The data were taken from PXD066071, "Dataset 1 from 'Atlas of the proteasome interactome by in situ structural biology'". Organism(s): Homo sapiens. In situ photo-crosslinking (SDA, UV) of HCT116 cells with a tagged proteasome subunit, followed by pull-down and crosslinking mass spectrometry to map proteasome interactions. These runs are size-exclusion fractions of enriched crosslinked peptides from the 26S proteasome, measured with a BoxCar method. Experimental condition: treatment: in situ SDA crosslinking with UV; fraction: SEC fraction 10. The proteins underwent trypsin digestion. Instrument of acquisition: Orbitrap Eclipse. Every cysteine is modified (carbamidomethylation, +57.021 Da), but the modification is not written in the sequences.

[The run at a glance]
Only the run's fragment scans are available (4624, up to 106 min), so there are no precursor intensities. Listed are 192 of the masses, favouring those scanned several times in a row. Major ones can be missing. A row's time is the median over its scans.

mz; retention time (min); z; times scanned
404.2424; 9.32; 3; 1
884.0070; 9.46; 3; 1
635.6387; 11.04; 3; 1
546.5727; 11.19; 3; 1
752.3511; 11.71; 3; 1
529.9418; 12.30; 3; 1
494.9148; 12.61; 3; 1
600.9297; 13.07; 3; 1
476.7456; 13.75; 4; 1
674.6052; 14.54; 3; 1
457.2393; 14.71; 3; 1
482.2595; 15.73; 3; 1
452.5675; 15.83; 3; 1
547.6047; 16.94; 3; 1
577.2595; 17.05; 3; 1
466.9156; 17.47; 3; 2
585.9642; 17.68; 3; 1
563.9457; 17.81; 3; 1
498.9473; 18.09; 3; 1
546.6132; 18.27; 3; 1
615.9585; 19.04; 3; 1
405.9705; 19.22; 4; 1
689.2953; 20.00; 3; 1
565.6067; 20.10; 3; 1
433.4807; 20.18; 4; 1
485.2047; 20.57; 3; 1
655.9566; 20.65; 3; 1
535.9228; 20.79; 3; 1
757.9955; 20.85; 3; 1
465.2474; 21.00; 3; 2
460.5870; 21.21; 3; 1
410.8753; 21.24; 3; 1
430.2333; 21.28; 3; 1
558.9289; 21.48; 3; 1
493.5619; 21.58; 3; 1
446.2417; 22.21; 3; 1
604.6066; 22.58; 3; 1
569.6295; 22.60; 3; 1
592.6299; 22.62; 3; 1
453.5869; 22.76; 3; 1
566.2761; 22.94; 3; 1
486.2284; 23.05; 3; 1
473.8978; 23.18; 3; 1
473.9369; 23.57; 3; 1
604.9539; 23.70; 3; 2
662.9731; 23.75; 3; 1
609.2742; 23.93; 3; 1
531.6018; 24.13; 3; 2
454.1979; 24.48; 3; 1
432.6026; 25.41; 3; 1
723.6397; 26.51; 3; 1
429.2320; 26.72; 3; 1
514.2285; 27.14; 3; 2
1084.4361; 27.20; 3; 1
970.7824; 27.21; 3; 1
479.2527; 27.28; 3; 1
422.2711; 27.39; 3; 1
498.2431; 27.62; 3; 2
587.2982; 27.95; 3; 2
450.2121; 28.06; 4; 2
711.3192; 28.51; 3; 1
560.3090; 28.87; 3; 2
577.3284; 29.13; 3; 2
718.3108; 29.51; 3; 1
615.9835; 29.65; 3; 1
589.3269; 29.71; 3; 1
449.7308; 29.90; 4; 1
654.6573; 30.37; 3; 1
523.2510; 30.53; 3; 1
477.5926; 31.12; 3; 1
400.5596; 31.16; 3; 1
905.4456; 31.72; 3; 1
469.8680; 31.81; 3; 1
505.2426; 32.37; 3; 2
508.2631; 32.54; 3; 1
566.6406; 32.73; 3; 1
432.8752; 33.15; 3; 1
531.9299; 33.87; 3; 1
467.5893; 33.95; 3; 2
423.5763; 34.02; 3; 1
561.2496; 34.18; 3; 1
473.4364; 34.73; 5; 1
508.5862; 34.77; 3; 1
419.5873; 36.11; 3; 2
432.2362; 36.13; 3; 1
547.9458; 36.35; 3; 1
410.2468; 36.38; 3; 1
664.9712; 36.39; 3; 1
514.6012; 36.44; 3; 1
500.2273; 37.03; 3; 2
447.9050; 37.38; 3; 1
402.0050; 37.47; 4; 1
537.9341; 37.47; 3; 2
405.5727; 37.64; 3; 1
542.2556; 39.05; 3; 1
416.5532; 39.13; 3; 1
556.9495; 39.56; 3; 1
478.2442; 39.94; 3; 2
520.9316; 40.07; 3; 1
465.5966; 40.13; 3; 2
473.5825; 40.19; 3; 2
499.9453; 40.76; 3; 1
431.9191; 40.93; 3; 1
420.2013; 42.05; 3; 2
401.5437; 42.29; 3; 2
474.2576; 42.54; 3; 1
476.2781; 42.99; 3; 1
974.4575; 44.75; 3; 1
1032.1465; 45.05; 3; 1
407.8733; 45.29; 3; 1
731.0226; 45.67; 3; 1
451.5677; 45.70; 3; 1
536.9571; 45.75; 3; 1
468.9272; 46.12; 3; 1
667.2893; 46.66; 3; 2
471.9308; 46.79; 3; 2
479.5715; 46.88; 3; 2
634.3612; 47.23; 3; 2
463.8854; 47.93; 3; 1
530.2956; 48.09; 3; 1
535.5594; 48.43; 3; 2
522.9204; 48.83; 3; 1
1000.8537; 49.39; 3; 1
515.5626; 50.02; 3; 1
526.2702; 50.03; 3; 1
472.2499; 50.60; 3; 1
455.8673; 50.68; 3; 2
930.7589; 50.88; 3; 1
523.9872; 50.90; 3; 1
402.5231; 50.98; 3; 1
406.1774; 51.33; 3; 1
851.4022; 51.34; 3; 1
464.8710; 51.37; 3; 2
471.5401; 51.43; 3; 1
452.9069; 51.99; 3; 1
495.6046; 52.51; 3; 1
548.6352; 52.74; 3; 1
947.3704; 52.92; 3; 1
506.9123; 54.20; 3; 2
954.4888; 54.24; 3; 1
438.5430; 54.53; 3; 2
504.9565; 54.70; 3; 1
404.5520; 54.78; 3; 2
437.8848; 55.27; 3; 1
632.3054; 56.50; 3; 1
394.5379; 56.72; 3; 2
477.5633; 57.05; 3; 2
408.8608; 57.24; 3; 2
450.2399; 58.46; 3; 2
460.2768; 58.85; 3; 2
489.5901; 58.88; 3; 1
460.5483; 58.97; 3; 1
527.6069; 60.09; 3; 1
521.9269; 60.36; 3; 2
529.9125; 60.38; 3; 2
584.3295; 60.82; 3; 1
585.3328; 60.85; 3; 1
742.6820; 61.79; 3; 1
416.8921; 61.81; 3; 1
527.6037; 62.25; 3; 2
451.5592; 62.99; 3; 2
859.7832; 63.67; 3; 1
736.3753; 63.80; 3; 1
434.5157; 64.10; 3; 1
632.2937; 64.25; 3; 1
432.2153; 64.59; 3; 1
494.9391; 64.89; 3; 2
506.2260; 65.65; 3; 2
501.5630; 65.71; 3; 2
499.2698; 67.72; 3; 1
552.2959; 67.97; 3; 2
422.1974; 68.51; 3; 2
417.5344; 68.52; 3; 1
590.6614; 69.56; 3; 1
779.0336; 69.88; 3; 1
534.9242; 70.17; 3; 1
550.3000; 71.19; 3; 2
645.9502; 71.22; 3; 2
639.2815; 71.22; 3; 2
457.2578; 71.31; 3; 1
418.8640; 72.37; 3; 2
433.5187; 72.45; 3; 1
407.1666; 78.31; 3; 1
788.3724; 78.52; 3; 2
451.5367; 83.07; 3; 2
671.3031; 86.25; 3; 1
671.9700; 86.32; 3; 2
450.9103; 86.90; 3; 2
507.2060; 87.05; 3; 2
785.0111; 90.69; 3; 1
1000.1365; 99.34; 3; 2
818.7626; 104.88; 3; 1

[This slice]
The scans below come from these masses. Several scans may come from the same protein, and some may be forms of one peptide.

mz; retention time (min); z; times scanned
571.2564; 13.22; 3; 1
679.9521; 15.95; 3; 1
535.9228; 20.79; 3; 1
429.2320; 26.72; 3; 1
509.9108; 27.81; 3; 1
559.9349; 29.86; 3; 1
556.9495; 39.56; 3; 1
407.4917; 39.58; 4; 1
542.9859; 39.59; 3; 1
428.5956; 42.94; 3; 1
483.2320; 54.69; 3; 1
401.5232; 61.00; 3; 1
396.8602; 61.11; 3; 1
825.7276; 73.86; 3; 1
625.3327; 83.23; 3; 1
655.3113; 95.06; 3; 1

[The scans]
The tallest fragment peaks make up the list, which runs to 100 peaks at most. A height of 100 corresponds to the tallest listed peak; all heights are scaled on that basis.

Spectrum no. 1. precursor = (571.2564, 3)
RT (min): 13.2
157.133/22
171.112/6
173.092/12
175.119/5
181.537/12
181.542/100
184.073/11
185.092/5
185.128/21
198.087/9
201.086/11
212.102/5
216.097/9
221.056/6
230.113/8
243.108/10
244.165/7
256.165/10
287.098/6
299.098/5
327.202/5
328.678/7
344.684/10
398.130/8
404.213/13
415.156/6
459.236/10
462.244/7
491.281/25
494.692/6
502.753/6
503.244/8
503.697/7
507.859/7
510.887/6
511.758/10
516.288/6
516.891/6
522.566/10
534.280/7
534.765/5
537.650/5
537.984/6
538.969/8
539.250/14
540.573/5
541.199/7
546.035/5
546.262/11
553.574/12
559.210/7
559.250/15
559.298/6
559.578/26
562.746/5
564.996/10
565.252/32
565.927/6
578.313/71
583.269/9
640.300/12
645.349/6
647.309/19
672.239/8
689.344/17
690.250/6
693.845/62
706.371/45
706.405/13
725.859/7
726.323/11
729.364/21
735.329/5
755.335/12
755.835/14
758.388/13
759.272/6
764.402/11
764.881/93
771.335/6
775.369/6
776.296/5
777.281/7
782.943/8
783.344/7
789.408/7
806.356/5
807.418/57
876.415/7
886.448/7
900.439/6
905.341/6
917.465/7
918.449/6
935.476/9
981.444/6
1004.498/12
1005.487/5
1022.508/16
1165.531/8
Proposed sequence: GANGDGSMSQTQSGSTVK [99%]
Protein: Protease 1 (P15636, Achromobacter lyticus), a common contaminant
What each peak is:
| m/z | ion |
|---|---|
| 491.281 | y5 |
| 578.313 | y6 |
| 706.371 | y7 |
| 807.418 | y8 |
| 404.213 | y8^2 |
| 935.476 | y9 |
| 1022.508 | y10 |
| 511.758 | y10^2 |
| 735.329 | y15^2 |
| 243.108 | b3 |
| 415.156 | b5 |
| 559.210 | b7 |
| 690.250 | b8 |
| 777.281 | b9 |
| 905.341 | b10 |
| 689.344 | y7-NH3 |
| 344.684 | y7-H2O^2 |
| 789.408 | y8-H2O |
| 917.465 | y9-H2O |
| 918.449 | y9-NH3 |
| 459.236 | y9-H2O^2 |
| 1004.498 | y10-H2O |
| 1005.487 | y10-NH3 |
| 502.753 | y10-H2O^2 |
| 503.244 | y10-NH3^2 |
| 640.300 | y13-H2O^2 |
| 726.323 | y15-H2O^2 |
| 783.344 | y16-H2O^2 |
| 398.130 | b5-NH3 |
| 541.199 | b7-H2O |
| 672.239 | b8-H2O |
| 759.272 | b9-H2O |
| 565.252 | precursor-H2O^3 |
| 287.098 | internal NGD |

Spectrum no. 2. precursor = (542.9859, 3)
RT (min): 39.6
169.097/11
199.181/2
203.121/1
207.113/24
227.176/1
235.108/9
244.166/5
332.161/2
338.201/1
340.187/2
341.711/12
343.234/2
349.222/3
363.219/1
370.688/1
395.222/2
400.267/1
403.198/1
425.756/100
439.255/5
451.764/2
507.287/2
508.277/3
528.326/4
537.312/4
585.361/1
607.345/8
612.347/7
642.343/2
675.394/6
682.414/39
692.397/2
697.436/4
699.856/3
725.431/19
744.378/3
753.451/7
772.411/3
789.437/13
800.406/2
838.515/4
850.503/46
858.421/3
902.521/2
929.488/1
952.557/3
Proposed sequence: VDRLAGIINFQRPK [99%]
Protein: 26S proteasome non-ATPase regulatory subunit 12 (PSMD12, O00232)
What each peak is:
| m/z | ion |
|---|---|
| 244.166 | y2 |
| 400.267 | y3 |
| 528.326 | y4 |
| 675.394 | y5 |
| 338.201 | y5^2 |
| 789.437 | y6 |
| 395.222 | y6^2 |
| 902.521 | y7 |
| 451.764 | y7^2 |
| 612.347 | b6 |
| 725.431 | b7 |
| 363.219 | b7^2 |
| 838.515 | b8 |
| 952.557 | b9 |
| 692.397 | b12^2 |
| 772.411 | y6-NH3 |
| 697.436 | a7 |
| 537.312 | precursor-NH3^3 |

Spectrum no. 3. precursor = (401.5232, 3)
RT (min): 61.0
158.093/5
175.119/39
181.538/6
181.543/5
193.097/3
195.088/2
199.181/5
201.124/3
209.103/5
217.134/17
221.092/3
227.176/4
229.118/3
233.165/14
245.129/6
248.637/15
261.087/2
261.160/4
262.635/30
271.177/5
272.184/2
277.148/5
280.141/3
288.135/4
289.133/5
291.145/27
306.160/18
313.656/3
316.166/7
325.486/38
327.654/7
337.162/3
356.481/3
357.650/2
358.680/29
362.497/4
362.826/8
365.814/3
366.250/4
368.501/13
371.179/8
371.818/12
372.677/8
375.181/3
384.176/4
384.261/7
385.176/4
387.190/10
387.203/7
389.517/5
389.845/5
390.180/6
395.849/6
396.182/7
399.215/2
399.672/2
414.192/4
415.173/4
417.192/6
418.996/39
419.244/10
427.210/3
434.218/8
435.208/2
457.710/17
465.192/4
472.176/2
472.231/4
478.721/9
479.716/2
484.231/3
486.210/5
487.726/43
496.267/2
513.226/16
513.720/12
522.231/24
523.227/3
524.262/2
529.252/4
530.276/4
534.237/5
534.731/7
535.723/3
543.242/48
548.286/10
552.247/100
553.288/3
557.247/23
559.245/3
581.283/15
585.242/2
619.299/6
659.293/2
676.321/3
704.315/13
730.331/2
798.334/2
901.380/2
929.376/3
Proposed sequence: VEFILEQMR with a calcium ion in place of two protons (+37.947 Da); the site is not settled [90%]
Protein: 26S proteasome non-ATPase regulatory subunit 12 (PSMD12, O00232)
What each peak is:
| m/z | ion |
|---|---|
| 175.119 | y1 |
| 306.160 | y2 |
| 434.218 | y3 |
| 357.650 | y5^2 |
| 414.192 | y6^2 |
| 487.726 | y7^2 |
| 325.486 | y7^3 |
| 552.247 | y8^2 |
| 368.501 | y8^3 |
| 229.118 | b2 |
| 158.093 | y1-NH3 |
| 289.133 | y2-NH3 |
| 417.192 | y3-NH3 |
| 478.721 | y7-H2O^2 |
| 543.242 | y8-H2O^2 |
| 201.124 | a2 |
| 395.849 | precursor-NH3^3 |
| 396.182 | precursor-NH3^3+i |

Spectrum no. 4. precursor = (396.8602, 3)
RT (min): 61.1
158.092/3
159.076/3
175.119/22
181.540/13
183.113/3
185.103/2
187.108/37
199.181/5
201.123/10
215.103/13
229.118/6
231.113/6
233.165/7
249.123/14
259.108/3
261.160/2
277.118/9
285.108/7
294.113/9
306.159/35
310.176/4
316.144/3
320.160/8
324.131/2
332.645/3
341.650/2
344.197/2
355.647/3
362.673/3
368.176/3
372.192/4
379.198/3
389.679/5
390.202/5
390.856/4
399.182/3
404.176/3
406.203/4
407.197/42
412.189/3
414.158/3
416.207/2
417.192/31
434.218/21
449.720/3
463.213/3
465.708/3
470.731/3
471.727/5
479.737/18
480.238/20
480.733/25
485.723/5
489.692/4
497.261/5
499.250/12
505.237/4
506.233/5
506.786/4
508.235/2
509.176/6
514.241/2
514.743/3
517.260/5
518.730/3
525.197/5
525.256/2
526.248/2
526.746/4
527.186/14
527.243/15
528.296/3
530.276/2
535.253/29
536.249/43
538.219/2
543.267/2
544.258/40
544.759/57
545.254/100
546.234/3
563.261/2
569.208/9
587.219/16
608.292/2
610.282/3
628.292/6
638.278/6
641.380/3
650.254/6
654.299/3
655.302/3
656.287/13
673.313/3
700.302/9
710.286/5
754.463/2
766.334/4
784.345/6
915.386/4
Compared with scan 3, the neutral mass is about 13.99 Da lighter. Shared peaks include that scan's b2, y1, y2 and y3. Shifted by that mass, divided by the ion's charge: scan 3's y6^2 to 407.197, y7^2 to 480.733, y8^2 to 545.254.
Proposed sequence: VEFILEQMR with an aluminium ion in place of three protons (+23.958 Da); the site is not settled [90%]
Protein: 26S proteasome non-ATPase regulatory subunit 12 (PSMD12, O00232)
What each peak is:
| m/z | ion |
|---|---|
| 175.119 | y1 |
| 306.159 | y2 |
| 434.218 | y3 |
| 587.219 | y4 |
| 294.113 | y4^2 |
| 700.302 | y5 |
| 407.197 | y6^2 |
| 480.733 | y7^2 |
| 545.254 | y8^2 |
| 229.118 | b2 |
| 158.092 | y1-NH3 |
| 416.207 | y3-H2O |
| 417.192 | y3-NH3 |
| 569.208 | y4-H2O |
| 285.108 | y4-H2O^2 |
| 341.650 | y5-H2O^2 |
| 471.727 | y7-H2O^2 |
| 536.249 | y8-H2O^2 |
| 201.123 | a2 |
| 390.856 | precursor-H2O^3 |
| 233.165 | internal FI-CO |
| 249.123 | internal EF-CO |
| 259.108 | internal EF-H2O |
| 261.160 | internal FI |
| 277.118 | internal EF |
| 372.192 | internal EFI-H2O |
| 390.202 | internal EFI |
| 508.235 | internal ILE[Cation:Al]Q |
| 527.243 | internal FILE[Cation:Al] |

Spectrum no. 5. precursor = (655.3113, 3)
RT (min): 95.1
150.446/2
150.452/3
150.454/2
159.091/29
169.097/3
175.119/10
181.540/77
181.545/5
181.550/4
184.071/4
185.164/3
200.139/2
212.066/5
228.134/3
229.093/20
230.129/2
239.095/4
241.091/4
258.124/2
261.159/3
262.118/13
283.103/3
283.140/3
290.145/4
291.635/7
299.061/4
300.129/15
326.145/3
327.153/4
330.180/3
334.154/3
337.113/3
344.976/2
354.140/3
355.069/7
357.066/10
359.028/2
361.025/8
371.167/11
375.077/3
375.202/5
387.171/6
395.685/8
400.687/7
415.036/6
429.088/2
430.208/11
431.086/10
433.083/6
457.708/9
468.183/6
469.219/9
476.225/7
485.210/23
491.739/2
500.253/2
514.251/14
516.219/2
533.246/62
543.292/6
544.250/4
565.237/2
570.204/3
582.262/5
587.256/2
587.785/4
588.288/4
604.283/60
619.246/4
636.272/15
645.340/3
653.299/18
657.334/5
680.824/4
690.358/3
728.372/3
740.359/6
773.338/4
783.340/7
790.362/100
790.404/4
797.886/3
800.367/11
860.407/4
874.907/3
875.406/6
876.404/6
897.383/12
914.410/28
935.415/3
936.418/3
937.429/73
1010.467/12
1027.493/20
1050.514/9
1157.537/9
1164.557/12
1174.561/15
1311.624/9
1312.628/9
Proposed sequence: NNAANPAFNLFWAGWDR [99%]
Protein: Protease 1 (P15636, Achromobacter lyticus), a common contaminant
What each peak is:
| m/z | ion |
|---|---|
| 175.119 | y1 |
| 290.145 | y2 |
| 476.225 | y3 |
| 533.246 | y4 |
| 604.283 | y5 |
| 790.362 | y6 |
| 395.685 | y6^2 |
| 937.429 | y7 |
| 469.219 | y7^2 |
| 1050.514 | y8 |
| 1164.557 | y9 |
| 1311.624 | y10 |
| 740.359 | y12^2 |
| 229.093 | b2 |
| 300.129 | b3 |
| 371.167 | b4 |
| 485.210 | b5 |
| 582.262 | b6 |
| 653.299 | b7 |
| 800.367 | b8 |
| 914.410 | b9 |
| 1027.493 | b10 |
| 1174.561 | b11 |
| 516.219 | y4-NH3 |
| 258.124 | y4-H2O^2 |
| 587.256 | y5-NH3 |
| 773.338 | y6-NH3 |
| 387.171 | y6-NH3^2 |
| 212.066 | b2-NH3 |
| 283.103 | b3-NH3 |
| 354.140 | b4-NH3 |
| 468.183 | b5-NH3 |
| 565.237 | b6-NH3 |
| 636.272 | b7-NH3 |
| 783.340 | b8-NH3 |
| 897.383 | b9-NH3 |
| 1010.467 | b10-NH3 |
| 1157.537 | b11-NH3 |
| 169.097 | internal PA |
| 200.139 | internal NL-CO |
| 228.134 | internal NL |
| 261.159 | internal LF |
| 262.118 | internal FN |
| 283.140 | internal ANP |
| 334.154 | internal FW |
| 375.202 | internal FNL |
| 430.208 | internal NPAF |
| 543.292 | internal PAFNL |
| 690.358 | internal PAFNLF |
| 159.091 | W immonium |
| 1312.628 | y10+i |

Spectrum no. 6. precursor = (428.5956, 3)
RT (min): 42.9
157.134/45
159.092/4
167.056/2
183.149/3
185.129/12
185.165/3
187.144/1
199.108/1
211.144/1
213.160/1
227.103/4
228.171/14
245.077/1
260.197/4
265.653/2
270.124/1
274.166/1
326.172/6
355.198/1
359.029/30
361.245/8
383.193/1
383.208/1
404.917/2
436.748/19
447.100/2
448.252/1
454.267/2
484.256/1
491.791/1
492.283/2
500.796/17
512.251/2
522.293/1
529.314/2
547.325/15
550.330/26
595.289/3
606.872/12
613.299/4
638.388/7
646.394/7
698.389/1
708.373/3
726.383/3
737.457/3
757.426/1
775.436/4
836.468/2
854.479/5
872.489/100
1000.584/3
Proposed sequence: ALVKPEVWTLK [99%]
Protein: Proteasome activator complex subunit 2 (PSME2, Q9UL46)
What each peak is:
| m/z | ion |
|---|---|
| 260.197 | y2 |
| 361.245 | y3 |
| 547.325 | y4 |
| 274.166 | y4^2 |
| 646.394 | y5 |
| 775.436 | y6 |
| 872.489 | y7 |
| 436.748 | y7^2 |
| 1000.584 | y8 |
| 500.796 | y8^2 |
| 550.330 | y9^2 |
| 606.872 | y10^2 |
| 404.917 | y10^3 |
| 185.129 | b2 |
| 638.388 | b6 |
| 737.457 | b7 |
| 529.314 | y4-H2O |
| 265.653 | y4-NH3^2 |
| 757.426 | y6-H2O |
| 854.479 | y7-H2O |
| 491.791 | y8-H2O^2 |
| 492.283 | y8-NH3^2 |
| 157.134 | a2 |
| 185.165 | internal LV-CO |
| 199.108 | internal PE-CO |
| 213.160 | internal LV |
| 227.103 | internal PE |
| 228.171 | internal VK |
| 326.172 | internal PEV |
| 355.198 | internal KPE |
| 454.267 | internal VKPE |
| 512.251 | internal PEVW |
| 613.299 | internal PEVWT |
| 726.383 | internal PEVWTL |
| 159.092 | W immonium |

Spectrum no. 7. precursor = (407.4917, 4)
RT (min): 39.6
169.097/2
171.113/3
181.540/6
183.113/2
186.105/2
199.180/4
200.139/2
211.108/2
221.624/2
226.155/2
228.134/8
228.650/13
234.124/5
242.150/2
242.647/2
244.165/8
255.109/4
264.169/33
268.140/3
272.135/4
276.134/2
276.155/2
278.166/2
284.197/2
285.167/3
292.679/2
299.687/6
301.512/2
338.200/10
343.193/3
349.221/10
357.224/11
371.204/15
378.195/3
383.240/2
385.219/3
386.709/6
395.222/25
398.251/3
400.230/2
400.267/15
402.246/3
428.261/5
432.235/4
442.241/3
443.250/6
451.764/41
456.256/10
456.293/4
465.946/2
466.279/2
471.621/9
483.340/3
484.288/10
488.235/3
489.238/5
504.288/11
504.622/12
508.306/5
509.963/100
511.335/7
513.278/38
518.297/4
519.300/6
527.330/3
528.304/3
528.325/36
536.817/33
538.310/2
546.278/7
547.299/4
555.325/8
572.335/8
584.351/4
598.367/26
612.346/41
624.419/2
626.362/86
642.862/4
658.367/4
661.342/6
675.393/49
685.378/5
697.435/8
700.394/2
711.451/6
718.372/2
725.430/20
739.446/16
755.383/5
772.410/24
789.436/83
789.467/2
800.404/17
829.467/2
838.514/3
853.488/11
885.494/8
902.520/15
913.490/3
Same neutral mass as scan 2, in a different charge state and at about the same time. Recurring here: scan 2's y3, y4, y5, y5^2, y6, y6^2, y7 and y7^2.
Proposed sequence: VDRLAGIINFQRPK [99%]
Protein: 26S proteasome non-ATPase regulatory subunit 12 (PSMD12, O00232)
What each peak is:
| m/z | ion |
|---|---|
| 244.165 | y2 |
| 400.267 | y3 |
| 528.325 | y4 |
| 675.393 | y5 |
| 338.200 | y5^2 |
| 789.436 | y6 |
| 395.222 | y6^2 |
| 902.520 | y7 |
| 451.764 | y7^2 |
| 301.512 | y7^3 |
| 508.306 | y8^2 |
| 536.817 | y9^2 |
| 572.335 | y10^2 |
| 471.621 | y12^3 |
| 509.963 | y13^3 |
| 371.204 | b3 |
| 186.105 | b3^2 |
| 484.288 | b4 |
| 242.647 | b4^2 |
| 555.325 | b5 |
| 278.166 | b5^2 |
| 612.346 | b6 |
| 725.430 | b7 |
| 838.514 | b8 |
| 226.155 | y2-H2O |
| 383.240 | y3-NH3 |
| 658.367 | y5-NH3 |
| 772.410 | y6-NH3 |
| 386.709 | y6-NH3^2 |
| 885.494 | y7-NH3 |
| 443.250 | y7-NH3^2 |
| 528.304 | y9-NH3^2 |
| 466.279 | b4-H2O |
| 456.293 | a4 |
| 527.330 | a5 |
| 584.351 | a6 |
| 697.435 | a7 |
| 171.113 | internal GI |
| 200.139 | internal IN-CO |
| 228.134 | internal IN |
| 242.150 | internal LAG |
| 272.135 | internal DR |
| 276.134 | internal FQ |
| 284.197 | internal GII |
| 285.167 | internal QR |
| 385.219 | internal DRL |
| 398.251 | internal RLAG |
| 432.235 | internal FQR |
| 456.256 | internal DRLA |
| 546.278 | internal NFQR |

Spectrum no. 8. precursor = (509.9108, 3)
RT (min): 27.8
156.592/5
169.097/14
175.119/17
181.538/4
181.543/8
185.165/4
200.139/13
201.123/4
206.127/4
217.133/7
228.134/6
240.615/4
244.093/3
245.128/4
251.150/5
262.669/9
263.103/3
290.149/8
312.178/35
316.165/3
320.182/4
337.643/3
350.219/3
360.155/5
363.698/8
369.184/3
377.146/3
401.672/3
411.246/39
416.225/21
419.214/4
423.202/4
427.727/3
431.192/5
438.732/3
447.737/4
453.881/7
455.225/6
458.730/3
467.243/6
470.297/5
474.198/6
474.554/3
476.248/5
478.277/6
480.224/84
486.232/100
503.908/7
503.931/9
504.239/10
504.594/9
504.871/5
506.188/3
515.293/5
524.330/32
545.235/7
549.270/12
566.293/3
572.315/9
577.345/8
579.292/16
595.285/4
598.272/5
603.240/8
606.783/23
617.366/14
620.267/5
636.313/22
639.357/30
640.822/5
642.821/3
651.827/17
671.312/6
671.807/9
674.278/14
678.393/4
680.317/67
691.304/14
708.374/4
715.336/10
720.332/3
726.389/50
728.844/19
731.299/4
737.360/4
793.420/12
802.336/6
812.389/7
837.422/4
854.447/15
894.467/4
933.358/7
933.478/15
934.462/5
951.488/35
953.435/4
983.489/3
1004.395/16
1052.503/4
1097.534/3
Proposed sequence: APFDNEQSDLVHR [99%]
Protein: 26S proteasome non-ATPase regulatory subunit 12 (PSMD12, O00232)
What each peak is:
| m/z | ion |
|---|---|
| 175.119 | y1 |
| 312.178 | y2 |
| 156.592 | y2^2 |
| 411.246 | y3 |
| 206.127 | y3^2 |
| 524.330 | y4 |
| 262.669 | y4^2 |
| 639.357 | y5 |
| 320.182 | y5^2 |
| 726.389 | y6 |
| 363.698 | y6^2 |
| 854.447 | y7 |
| 427.727 | y7^2 |
| 983.489 | y8 |
| 1097.534 | y9 |
| 549.270 | y9^2 |
| 606.783 | y10^2 |
| 680.317 | y11^2 |
| 453.881 | y11^3 |
| 728.844 | y12^2 |
| 486.232 | y12^3 |
| 169.097 | b2 |
| 316.165 | b3 |
| 431.192 | b4 |
| 545.235 | b5 |
| 674.278 | b6 |
| 802.336 | b7 |
| 1004.395 | b9 |
| 708.374 | y6-H2O |
| 837.422 | y7-NH3 |
| 419.214 | y7-NH3^2 |
| 598.272 | y10-NH3^2 |
| 671.312 | y11-H2O^2 |
| 671.807 | y11-NH3^2 |
| 720.332 | y12-NH3^2 |
| 503.908 | precursor-H2O^3 |
| 504.239 | precursor-NH3^3 |
| 217.133 | internal PF-CO |
| 244.093 | internal NE |
| 245.128 | internal PF |
| 263.103 | internal FD |
| 350.219 | internal LVH |
| 360.155 | internal PFD |
| 377.146 | internal FDN |
| 474.198 | internal PFDN |
| 506.188 | internal FDNE |
| 603.240 | internal PFDNE |
| 731.299 | internal PFDNEQ |

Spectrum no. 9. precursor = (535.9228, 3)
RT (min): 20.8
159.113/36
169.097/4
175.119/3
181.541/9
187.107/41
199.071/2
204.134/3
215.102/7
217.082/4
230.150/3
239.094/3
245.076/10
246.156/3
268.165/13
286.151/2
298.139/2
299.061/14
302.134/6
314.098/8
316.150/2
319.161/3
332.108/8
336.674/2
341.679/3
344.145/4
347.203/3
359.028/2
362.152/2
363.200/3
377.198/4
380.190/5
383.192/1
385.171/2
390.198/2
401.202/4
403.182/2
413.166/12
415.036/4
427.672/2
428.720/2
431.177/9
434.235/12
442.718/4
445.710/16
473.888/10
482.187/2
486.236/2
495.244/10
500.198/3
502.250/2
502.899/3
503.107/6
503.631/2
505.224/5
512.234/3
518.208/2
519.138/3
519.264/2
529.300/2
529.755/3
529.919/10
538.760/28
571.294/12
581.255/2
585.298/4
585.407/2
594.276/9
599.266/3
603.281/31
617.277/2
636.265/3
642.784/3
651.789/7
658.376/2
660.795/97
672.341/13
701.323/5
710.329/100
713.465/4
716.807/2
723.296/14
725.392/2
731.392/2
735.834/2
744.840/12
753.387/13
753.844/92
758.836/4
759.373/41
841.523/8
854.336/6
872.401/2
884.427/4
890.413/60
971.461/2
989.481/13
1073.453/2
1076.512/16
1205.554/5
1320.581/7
Proposed sequence: VSVDESVMSTHSTAR [99%]
Protein: Protocadherin Fat 1 (FAT1, Q14517)
What each peak is:
| m/z | ion |
|---|---|
| 175.119 | y1 |
| 246.156 | y2 |
| 347.203 | y3 |
| 434.235 | y4 |
| 571.294 | y5 |
| 286.151 | y5^2 |
| 672.341 | y6 |
| 336.674 | y6^2 |
| 759.373 | y7 |
| 380.190 | y7^2 |
| 890.413 | y8 |
| 445.710 | y8^2 |
| 989.481 | y9 |
| 495.244 | y9^2 |
| 1076.512 | y10 |
| 538.760 | y10^2 |
| 1205.554 | y11 |
| 603.281 | y11^2 |
| 1320.581 | y12 |
| 660.795 | y12^2 |
| 710.329 | y13^2 |
| 473.888 | y13^3 |
| 753.844 | y14^2 |
| 502.899 | y14^3 |
| 187.107 | b2 |
| 401.202 | b4 |
| 617.277 | b6 |
| 872.401 | y8-H2O |
| 486.236 | y9-H2O^2 |
| 529.755 | y10-H2O^2 |
| 594.276 | y11-H2O^2 |
| 651.789 | y12-H2O^2 |
| 701.323 | y13-H2O^2 |
| 744.840 | y14-H2O^2 |
| 169.097 | b2-H2O |
| 268.165 | b3-H2O |
| 383.192 | b4-H2O |
| 512.234 | b5-H2O |
| 599.266 | b6-H2O |
| 159.113 | a2 |
| 529.919 | precursor-H2O^3 |
| 199.071 | internal ES-H2O |
| 215.102 | internal VD |
| 217.082 | internal ES |
| 245.076 | internal DE |
| 298.139 | internal ESV-H2O |
| 302.134 | internal SVD |
| 314.098 | internal DES-H2O |
| 316.150 | internal ESV |
| 332.108 | internal DES |
| 344.145 | internal VDE |
| 431.177 | internal SVDE |

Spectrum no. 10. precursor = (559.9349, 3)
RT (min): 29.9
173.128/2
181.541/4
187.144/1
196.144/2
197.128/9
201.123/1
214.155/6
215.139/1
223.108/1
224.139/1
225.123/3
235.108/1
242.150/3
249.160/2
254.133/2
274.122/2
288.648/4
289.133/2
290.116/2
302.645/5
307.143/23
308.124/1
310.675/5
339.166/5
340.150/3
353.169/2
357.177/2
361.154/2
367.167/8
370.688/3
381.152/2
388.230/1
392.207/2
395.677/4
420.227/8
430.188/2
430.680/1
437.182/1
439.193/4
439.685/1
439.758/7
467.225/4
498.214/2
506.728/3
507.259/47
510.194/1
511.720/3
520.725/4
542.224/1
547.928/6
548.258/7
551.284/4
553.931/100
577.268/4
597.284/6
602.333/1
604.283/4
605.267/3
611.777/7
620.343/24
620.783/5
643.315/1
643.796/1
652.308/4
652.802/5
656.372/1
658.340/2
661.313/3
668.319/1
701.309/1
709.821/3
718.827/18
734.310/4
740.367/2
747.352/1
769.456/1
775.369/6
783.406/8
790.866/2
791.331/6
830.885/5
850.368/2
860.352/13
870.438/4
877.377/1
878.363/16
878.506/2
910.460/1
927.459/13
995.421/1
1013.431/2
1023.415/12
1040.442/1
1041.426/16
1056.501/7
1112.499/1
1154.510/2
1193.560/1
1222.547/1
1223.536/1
Proposed sequence: QLDQHEGSYLSICK [99%]
Protein: 26S proteasome non-ATPase regulatory subunit 12 (PSMD12, O00232)
What each peak is:
| m/z | ion |
|---|---|
| 307.143 | y2 |
| 420.227 | y3 |
| 507.259 | y4 |
| 254.133 | y4^2 |
| 620.343 | y5 |
| 310.675 | y5^2 |
| 783.406 | y6 |
| 392.207 | y6^2 |
| 870.438 | y7 |
| 927.459 | y8 |
| 1056.501 | y9 |
| 1193.560 | y10 |
| 597.284 | y10^2 |
| 661.313 | y11^2 |
| 718.827 | y12^2 |
| 775.369 | y13^2 |
| 242.150 | b2 |
| 357.177 | b3 |
| 289.133 | y2-H2O |
| 290.116 | y2-NH3 |
| 602.333 | y5-H2O |
| 652.308 | y11-H2O^2 |
| 652.802 | y11-NH3^2 |
| 709.821 | y12-H2O^2 |
| 224.139 | b2-H2O |
| 225.123 | b2-NH3 |
| 339.166 | b3-H2O |
| 340.150 | b3-NH3 |
| 467.225 | b4-H2O |
| 604.283 | b5-H2O |
| 605.267 | b5-NH3 |
| 302.645 | b5-H2O^2 |
| 734.310 | b6-NH3 |
| 367.167 | b6-H2O^2 |
| 791.331 | b7-NH3 |
| 395.677 | b7-H2O^2 |
| 877.377 | b8-H2O |
| 878.363 | b8-NH3 |
| 439.193 | b8-H2O^2 |
| 439.685 | b8-NH3^2 |
| 1040.442 | b9-H2O |
| 1041.426 | b9-NH3 |
| 520.725 | b9-H2O^2 |
| 1154.510 | b10-NH3 |
| 577.268 | b10-H2O^2 |
| 620.783 | b11-H2O^2 |
| 214.155 | a2 |
| 553.931 | precursor-H2O^3 |
| 173.128 | internal LS-CO |
| 201.123 | internal LS |
| 274.122 | internal IC |
| 308.124 | internal GSY |
| 361.154 | internal SIC |
| 381.152 | internal DQH |
| 510.194 | internal DQHE |

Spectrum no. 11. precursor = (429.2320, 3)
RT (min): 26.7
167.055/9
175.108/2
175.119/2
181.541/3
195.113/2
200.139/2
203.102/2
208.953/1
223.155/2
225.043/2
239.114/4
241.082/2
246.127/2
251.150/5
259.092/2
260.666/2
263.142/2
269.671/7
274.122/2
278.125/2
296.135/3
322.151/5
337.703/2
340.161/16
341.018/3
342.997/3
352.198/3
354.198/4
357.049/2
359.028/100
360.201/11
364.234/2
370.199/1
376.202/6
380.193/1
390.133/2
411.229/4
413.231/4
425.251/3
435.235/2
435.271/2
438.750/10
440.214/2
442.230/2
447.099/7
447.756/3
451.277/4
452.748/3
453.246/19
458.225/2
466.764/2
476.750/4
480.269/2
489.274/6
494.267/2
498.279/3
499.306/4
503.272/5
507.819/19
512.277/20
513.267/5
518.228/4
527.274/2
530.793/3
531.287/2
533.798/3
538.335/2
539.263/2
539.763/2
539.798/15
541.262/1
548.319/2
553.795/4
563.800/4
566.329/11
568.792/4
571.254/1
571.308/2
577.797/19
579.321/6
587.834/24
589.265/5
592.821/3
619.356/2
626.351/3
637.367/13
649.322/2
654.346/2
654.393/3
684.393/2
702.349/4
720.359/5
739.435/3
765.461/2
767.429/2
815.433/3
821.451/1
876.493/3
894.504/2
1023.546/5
Proposed sequence: TTHLIAKEEMI [99%]
Protein: 26S proteasome non-ATPase regulatory subunit 12 (PSMD12, O00232)
What each peak is:
| m/z | ion |
|---|---|
| 263.142 | y2 |
| 649.322 | y5 |
| 720.359 | y6 |
| 592.821 | y10^2 |
| 203.102 | b2 |
| 340.161 | b3 |
| 453.246 | b4 |
| 566.329 | b5 |
| 637.367 | b6 |
| 765.461 | b7 |
| 894.504 | b8 |
| 447.756 | b8^2 |
| 1023.546 | b9 |
| 512.277 | b9^2 |
| 577.797 | b10^2 |
| 702.349 | y6-H2O |
| 815.433 | y7-H2O |
| 322.151 | b3-H2O |
| 435.235 | b4-H2O |
| 548.319 | b5-H2O |
| 619.356 | b6-H2O |
| 876.493 | b8-H2O |
| 438.750 | b8-H2O^2 |
| 503.272 | b9-H2O^2 |
| 568.792 | b10-H2O^2 |
| 175.108 | a2 |
| 425.251 | a4 |
| 538.335 | a5 |
| 352.198 | internal THL |
| 364.234 | internal HLI |
| 390.133 | internal EEM |
| 435.271 | internal HLIA |
| 458.225 | internal AKEE |
| 518.228 | internal KEEM |

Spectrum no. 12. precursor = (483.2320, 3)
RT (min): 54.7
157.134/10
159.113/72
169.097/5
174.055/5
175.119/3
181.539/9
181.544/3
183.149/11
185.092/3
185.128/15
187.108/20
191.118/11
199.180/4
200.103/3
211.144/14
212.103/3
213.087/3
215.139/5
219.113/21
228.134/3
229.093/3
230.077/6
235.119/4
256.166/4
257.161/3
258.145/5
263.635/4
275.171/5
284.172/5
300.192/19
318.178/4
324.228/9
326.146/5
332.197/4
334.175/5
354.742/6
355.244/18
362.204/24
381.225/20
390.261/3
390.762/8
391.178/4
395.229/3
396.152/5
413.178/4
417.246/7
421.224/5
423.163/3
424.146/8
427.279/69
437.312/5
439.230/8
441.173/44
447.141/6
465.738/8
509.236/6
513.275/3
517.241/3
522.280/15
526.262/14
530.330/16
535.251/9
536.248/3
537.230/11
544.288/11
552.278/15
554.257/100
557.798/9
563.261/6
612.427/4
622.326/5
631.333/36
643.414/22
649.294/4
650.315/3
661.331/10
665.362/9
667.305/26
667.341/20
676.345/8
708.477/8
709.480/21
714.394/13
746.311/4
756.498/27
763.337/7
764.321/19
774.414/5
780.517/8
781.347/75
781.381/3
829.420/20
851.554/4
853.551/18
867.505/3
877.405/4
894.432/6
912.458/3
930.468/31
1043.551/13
Proposed sequence: DPNNLLNDW[Trp->Kynurenin]SQK [90%]
Protein: 26S proteasome non-ATPase regulatory subunit 12 (PSMD12, O00232)
What each peak is:
| m/z | ion |
|---|---|
| 275.171 | y2 |
| 362.204 | y3 |
| 552.278 | y4 |
| 667.305 | y5 |
| 781.347 | y6 |
| 391.178 | y6^2 |
| 894.432 | y7 |
| 213.087 | b2 |
| 441.173 | b4 |
| 554.257 | b5 |
| 667.341 | b6 |
| 781.381 | b7 |
| 257.161 | y2-H2O |
| 258.145 | y2-NH3 |
| 535.251 | y4-NH3 |
| 649.294 | y5-H2O |
| 763.337 | y6-H2O |
| 764.321 | y6-NH3 |
| 877.405 | y7-NH3 |
| 423.163 | b4-H2O |
| 424.146 | b4-NH3 |
| 536.248 | b5-H2O |
| 537.230 | b5-NH3 |
| 650.315 | b6-NH3 |
| 185.092 | a2 |
| 413.178 | a4 |
| 526.262 | a5 |
| 326.146 | internal PNN |
| 439.230 | internal PNNL |

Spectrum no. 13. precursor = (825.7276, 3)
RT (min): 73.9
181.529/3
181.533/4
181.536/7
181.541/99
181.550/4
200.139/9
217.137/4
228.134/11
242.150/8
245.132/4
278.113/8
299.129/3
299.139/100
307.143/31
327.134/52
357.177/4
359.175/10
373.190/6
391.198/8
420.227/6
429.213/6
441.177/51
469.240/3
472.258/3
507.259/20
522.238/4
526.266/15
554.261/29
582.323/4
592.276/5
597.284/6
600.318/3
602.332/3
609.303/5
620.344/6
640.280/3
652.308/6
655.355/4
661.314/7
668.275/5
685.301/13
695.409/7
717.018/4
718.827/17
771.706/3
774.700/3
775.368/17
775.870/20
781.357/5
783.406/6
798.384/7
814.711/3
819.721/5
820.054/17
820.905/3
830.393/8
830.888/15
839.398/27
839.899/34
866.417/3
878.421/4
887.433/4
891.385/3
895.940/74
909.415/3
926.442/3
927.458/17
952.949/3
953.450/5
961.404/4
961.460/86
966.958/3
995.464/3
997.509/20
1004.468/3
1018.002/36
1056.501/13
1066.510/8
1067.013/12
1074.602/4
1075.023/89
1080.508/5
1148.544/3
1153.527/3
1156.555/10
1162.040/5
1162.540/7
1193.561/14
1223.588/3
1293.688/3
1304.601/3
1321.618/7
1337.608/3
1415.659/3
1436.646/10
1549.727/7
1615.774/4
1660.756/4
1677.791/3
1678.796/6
Compared with scan 10, the neutral mass is about 797.38 Da heavier. Shared peaks include that scan's y6, y8, y9, y10, y10^2, y11^2, y12^2 and y13^2.
Proposed sequence: YYNLMIQLDQHEGSYLSICK [99%]
Protein: 26S proteasome non-ATPase regulatory subunit 12 (PSMD12, O00232)
What each peak is:
| m/z | ion |
|---|---|
| 307.143 | y2 |
| 420.227 | y3 |
| 507.259 | y4 |
| 620.344 | y5 |
| 783.406 | y6 |
| 927.458 | y8 |
| 1056.501 | y9 |
| 1193.561 | y10 |
| 597.284 | y10^2 |
| 1321.618 | y11 |
| 661.314 | y11^2 |
| 1436.646 | y12 |
| 718.827 | y12^2 |
| 1549.727 | y13 |
| 775.368 | y13^2 |
| 1677.791 | y14 |
| 839.398 | y14^2 |
| 895.940 | y15^2 |
| 961.460 | y16^2 |
| 1018.002 | y17^2 |
| 1075.023 | y18^2 |
| 717.018 | y18^3 |
| 1156.555 | y19^2 |
| 327.134 | b2 |
| 441.177 | b3 |
| 554.261 | b4 |
| 685.301 | b5 |
| 798.384 | b6 |
| 926.442 | b7 |
| 602.332 | y5-H2O |
| 1304.601 | y11-NH3 |
| 652.308 | y11-H2O^2 |
| 1660.756 | y14-NH3 |
| 830.393 | y14-H2O^2 |
| 830.888 | y14-NH3^2 |
| 887.433 | y15-NH3^2 |
| 952.949 | y16-NH3^2 |
| 1066.510 | y18-NH3^2 |
| 668.275 | b5-NH3 |
| 781.357 | b6-NH3 |
| 909.415 | b7-NH3 |
| 299.139 | a2 |
| 526.266 | a4 |
| 819.721 | precursor-H2O^3 |
| 820.054 | precursor-NH3^3 |
| 200.139 | internal NL-CO |
| 217.137 | internal LM-CO |
| 228.134 | internal NL |
| 242.150 | internal IQ |
| 245.132 | internal LM |
| 278.113 | internal YN |
| 357.177 | internal QLD |
| 359.175 | internal NLM |
| 373.190 | internal MIQ |
| 391.198 | internal YNL |
| 472.258 | internal NLMI |
| 522.238 | internal YNLM |
| 775.870 | y13^2+i |
| 839.899 | y14^2+i |
| 953.450 | y16-NH3^2+i |
| 1067.013 | y18-NH3^2+i |

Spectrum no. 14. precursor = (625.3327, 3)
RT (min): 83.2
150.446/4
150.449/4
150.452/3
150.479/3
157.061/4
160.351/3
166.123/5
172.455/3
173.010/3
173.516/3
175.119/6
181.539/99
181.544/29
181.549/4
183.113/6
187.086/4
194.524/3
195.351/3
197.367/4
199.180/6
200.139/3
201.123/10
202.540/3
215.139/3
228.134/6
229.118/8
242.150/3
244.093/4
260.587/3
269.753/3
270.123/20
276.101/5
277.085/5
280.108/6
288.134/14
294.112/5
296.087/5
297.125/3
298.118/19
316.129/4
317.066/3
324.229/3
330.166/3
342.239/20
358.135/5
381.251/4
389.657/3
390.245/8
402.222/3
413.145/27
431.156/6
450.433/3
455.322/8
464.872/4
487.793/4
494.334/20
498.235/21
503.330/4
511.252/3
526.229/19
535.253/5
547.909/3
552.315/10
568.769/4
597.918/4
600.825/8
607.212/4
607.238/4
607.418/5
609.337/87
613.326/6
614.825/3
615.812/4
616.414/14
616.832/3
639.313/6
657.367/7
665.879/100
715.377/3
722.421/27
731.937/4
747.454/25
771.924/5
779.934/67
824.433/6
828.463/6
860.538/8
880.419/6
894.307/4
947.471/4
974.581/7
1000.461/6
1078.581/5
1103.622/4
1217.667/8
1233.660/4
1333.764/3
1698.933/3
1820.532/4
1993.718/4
Proposed sequence: EWDLLNENIMLLSKR [99%]
Protein: 26S proteasome non-ATPase regulatory subunit 12 (PSMD12, O00232)
What each peak is:
| m/z | ion |
|---|---|
| 175.119 | y1 |
| 390.245 | y3 |
| 503.330 | y4 |
| 616.414 | y5 |
| 747.454 | y6 |
| 860.538 | y7 |
| 974.581 | y8 |
| 487.793 | y8^2 |
| 1103.622 | y9 |
| 552.315 | y9^2 |
| 1217.667 | y10 |
| 609.337 | y10^2 |
| 665.879 | y11^2 |
| 722.421 | y12^2 |
| 779.934 | y13^2 |
| 316.129 | b2 |
| 431.156 | b3 |
| 600.825 | y10-NH3^2 |
| 657.367 | y11-NH3^2 |
| 298.118 | b2-H2O |
| 413.145 | b3-H2O |
| 526.229 | b4-H2O |
| 639.313 | b5-H2O |
| 288.134 | a2 |
| 183.113 | internal LS-H2O |
| 200.139 | internal LN-CO |
| 201.123 | internal LS |
| 228.134 | internal LN |
| 229.118 | internal DL |
| 244.093 | internal NE |
| 358.135 | internal NEN |

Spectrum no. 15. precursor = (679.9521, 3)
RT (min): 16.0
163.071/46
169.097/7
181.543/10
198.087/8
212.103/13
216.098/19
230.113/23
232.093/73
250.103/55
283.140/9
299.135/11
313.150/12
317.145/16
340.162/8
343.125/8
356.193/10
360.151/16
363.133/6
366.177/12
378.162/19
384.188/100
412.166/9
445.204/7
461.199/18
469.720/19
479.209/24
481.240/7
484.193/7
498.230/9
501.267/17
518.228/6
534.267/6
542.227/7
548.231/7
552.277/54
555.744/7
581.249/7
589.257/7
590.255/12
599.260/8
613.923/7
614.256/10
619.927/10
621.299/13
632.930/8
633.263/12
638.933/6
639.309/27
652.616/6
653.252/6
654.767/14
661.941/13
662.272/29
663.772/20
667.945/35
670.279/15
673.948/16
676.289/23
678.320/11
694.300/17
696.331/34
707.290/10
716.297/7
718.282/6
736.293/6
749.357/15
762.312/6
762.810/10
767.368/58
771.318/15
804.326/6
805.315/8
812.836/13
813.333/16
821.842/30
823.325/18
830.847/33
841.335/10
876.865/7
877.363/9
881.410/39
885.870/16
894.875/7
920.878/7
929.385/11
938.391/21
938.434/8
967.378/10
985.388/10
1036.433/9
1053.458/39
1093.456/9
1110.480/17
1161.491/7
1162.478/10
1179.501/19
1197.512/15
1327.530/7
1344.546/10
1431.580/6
Proposed sequence: APNTPASGANGDGSM[Oxidation]SQTQSGS [98%]
Protein: Protease 1 (P15636, Achromobacter lyticus), a common contaminant
What each peak is:
| m/z | ion |
|---|---|
| 163.071 | y2 |
| 250.103 | y3 |
| 378.162 | y4 |
| 479.209 | y5 |
| 694.300 | y7 |
| 841.335 | y8 |
| 985.388 | y10 |
| 169.097 | b2 |
| 283.140 | b3 |
| 384.188 | b4 |
| 481.240 | b5 |
| 552.277 | b6 |
| 639.309 | b7 |
| 696.331 | b8 |
| 767.368 | b9 |
| 881.410 | b10 |
| 938.434 | b11 |
| 1053.458 | b12 |
| 1110.480 | b13 |
| 1197.512 | b14 |
| 1344.546 | b15 |
| 1431.580 | b16 |
| 232.093 | y3-H2O |
| 360.151 | y4-H2O |
| 461.199 | y5-H2O |
| 589.257 | y6-H2O |
| 676.289 | y7-H2O |
| 823.325 | y8-H2O |
| 967.378 | y10-H2O |
| 366.177 | b4-H2O |
| 534.267 | b6-H2O |
| 621.299 | b7-H2O |
| 678.320 | b8-H2O |
| 749.357 | b9-H2O |
| 1036.433 | b12-NH3 |
| 1093.456 | b13-NH3 |
| 1179.501 | b14-H2O |
| 1327.530 | b15-NH3 |
| 356.193 | a4 |
| 673.948 | precursor-H2O^3 |
| 198.087 | internal NT-H2O |
| 212.103 | internal PN |
| 216.098 | internal NT |
| 230.113 | internal QT |
| 299.135 | internal SQT-H2O |
| 313.150 | internal PNT |
| 317.145 | internal SQT |
| 363.133 | internal M[Oxidation]SQ |
| 445.204 | internal SQTQ |
| 498.230 | internal PASGAN |

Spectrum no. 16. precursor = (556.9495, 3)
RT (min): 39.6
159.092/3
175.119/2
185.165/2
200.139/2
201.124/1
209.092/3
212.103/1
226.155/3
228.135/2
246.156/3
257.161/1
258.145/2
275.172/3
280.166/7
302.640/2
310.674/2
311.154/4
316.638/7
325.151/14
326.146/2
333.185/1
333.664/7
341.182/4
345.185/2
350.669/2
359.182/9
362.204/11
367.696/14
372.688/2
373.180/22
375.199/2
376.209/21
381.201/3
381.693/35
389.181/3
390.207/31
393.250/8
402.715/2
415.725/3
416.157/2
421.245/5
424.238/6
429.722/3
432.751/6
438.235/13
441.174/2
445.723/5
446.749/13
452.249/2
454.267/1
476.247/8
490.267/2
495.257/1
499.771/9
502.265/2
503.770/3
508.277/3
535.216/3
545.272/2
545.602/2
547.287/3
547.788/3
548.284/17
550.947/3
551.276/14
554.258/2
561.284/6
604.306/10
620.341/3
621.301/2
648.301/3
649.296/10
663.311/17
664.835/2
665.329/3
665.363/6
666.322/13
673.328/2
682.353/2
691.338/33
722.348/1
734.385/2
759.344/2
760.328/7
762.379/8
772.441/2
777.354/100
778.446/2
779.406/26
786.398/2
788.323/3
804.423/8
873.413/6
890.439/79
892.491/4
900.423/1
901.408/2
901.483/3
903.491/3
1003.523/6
Proposed sequence: PKDPNNLLNDWSQK [99%]
Protein: 26S proteasome non-ATPase regulatory subunit 12 (PSMD12, O00232)
What each peak is:
| m/z | ion |
|---|---|
| 275.172 | y2 |
| 362.204 | y3 |
| 548.284 | y4 |
| 663.311 | y5 |
| 777.354 | y6 |
| 389.181 | y6^2 |
| 890.439 | y7 |
| 445.723 | y7^2 |
| 1003.523 | y8 |
| 502.265 | y8^2 |
| 664.835 | y11^2 |
| 722.348 | y12^2 |
| 786.398 | y13^2 |
| 226.155 | b2 |
| 341.182 | b3 |
| 438.235 | b4 |
| 666.322 | b6 |
| 333.664 | b6^2 |
| 779.406 | b7 |
| 390.207 | b7^2 |
| 892.491 | b8 |
| 446.749 | b8^2 |
| 503.770 | b9^2 |
| 561.284 | b10^2 |
| 257.161 | y2-H2O |
| 258.145 | y2-NH3 |
| 759.344 | y6-H2O |
| 760.328 | y6-NH3 |
| 873.413 | y7-NH3 |
| 649.296 | b6-NH3 |
| 325.151 | b6-NH3^2 |
| 762.379 | b7-NH3 |
| 381.201 | b7-H2O^2 |
| 381.693 | b7-NH3^2 |
| 495.257 | b9-NH3^2 |
| 550.947 | precursor-H2O^3 |
| 551.276 | precursor-NH3^3 |
| 200.139 | internal NL-CO |
| 212.103 | internal PN |
| 228.135 | internal NL |
| 326.146 | internal PNN |
| 416.157 | internal NDW |
| 441.174 | internal DPNN |
| 159.092 | W immonium |

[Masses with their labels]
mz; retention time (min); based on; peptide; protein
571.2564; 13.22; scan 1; GANGDGSMSQTQSGSTVK; Protease 1 (P15636) of Achromobacter lyticus, a contaminant
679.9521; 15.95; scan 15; APNTPASGANGDGSM[Oxidation]SQTQSGS; Protease 1 (P15636) of Achromobacter lyticus, a contaminant
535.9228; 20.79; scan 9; VSVDESVMSTHSTAR; FAT1
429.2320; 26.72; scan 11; TTHLIAKEEMI; PSMD12
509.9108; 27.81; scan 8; APFDNEQSDLVHR; PSMD12
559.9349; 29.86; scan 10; QLDQHEGSYLSICK; PSMD12
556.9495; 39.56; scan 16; PKDPNNLLNDWSQK; PSMD12
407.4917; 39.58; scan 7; VDRLAGIINFQRPK; PSMD12
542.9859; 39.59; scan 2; VDRLAGIINFQRPK; PSMD12
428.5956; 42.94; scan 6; ALVKPEVWTLK; PSME2
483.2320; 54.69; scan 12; DPNNLLNDW[Trp->Kynurenin]SQK; PSMD12
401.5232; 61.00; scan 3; VEFILEQMR + a calcium ion in place of two protons (+37.947 Da) (site open); PSMD12
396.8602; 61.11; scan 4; VEFILEQMR + an aluminium ion in place of three protons (+23.958 Da) (site open); PSMD12
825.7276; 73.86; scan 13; YYNLMIQLDQHEGSYLSICK; PSMD12
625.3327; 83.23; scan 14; EWDLLNENIMLLSKR; PSMD12
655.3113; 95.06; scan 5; NNAANPAFNLFWAGWDR; Protease 1 (P15636) of Achromobacter lyticus, a contaminant

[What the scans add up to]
- Scans 1, 5 and 15: 3 peptides of Protease 1 (P15636, Achromobacter lyticus), a common contaminant. These scans cover residues 287-311 and 325-341 of its 653 residues.
- Scans 2, 3, 4, 7, 8, 10, 11, 12, 13, 14 and 16: 9 peptides of 26S proteasome non-ATPase regulatory subunit 12 (PSMD12, O00232). These scans cover residues 79-93, 183-191, 226-245, 277-289, 406-431 and 442-452 of its 456 residues.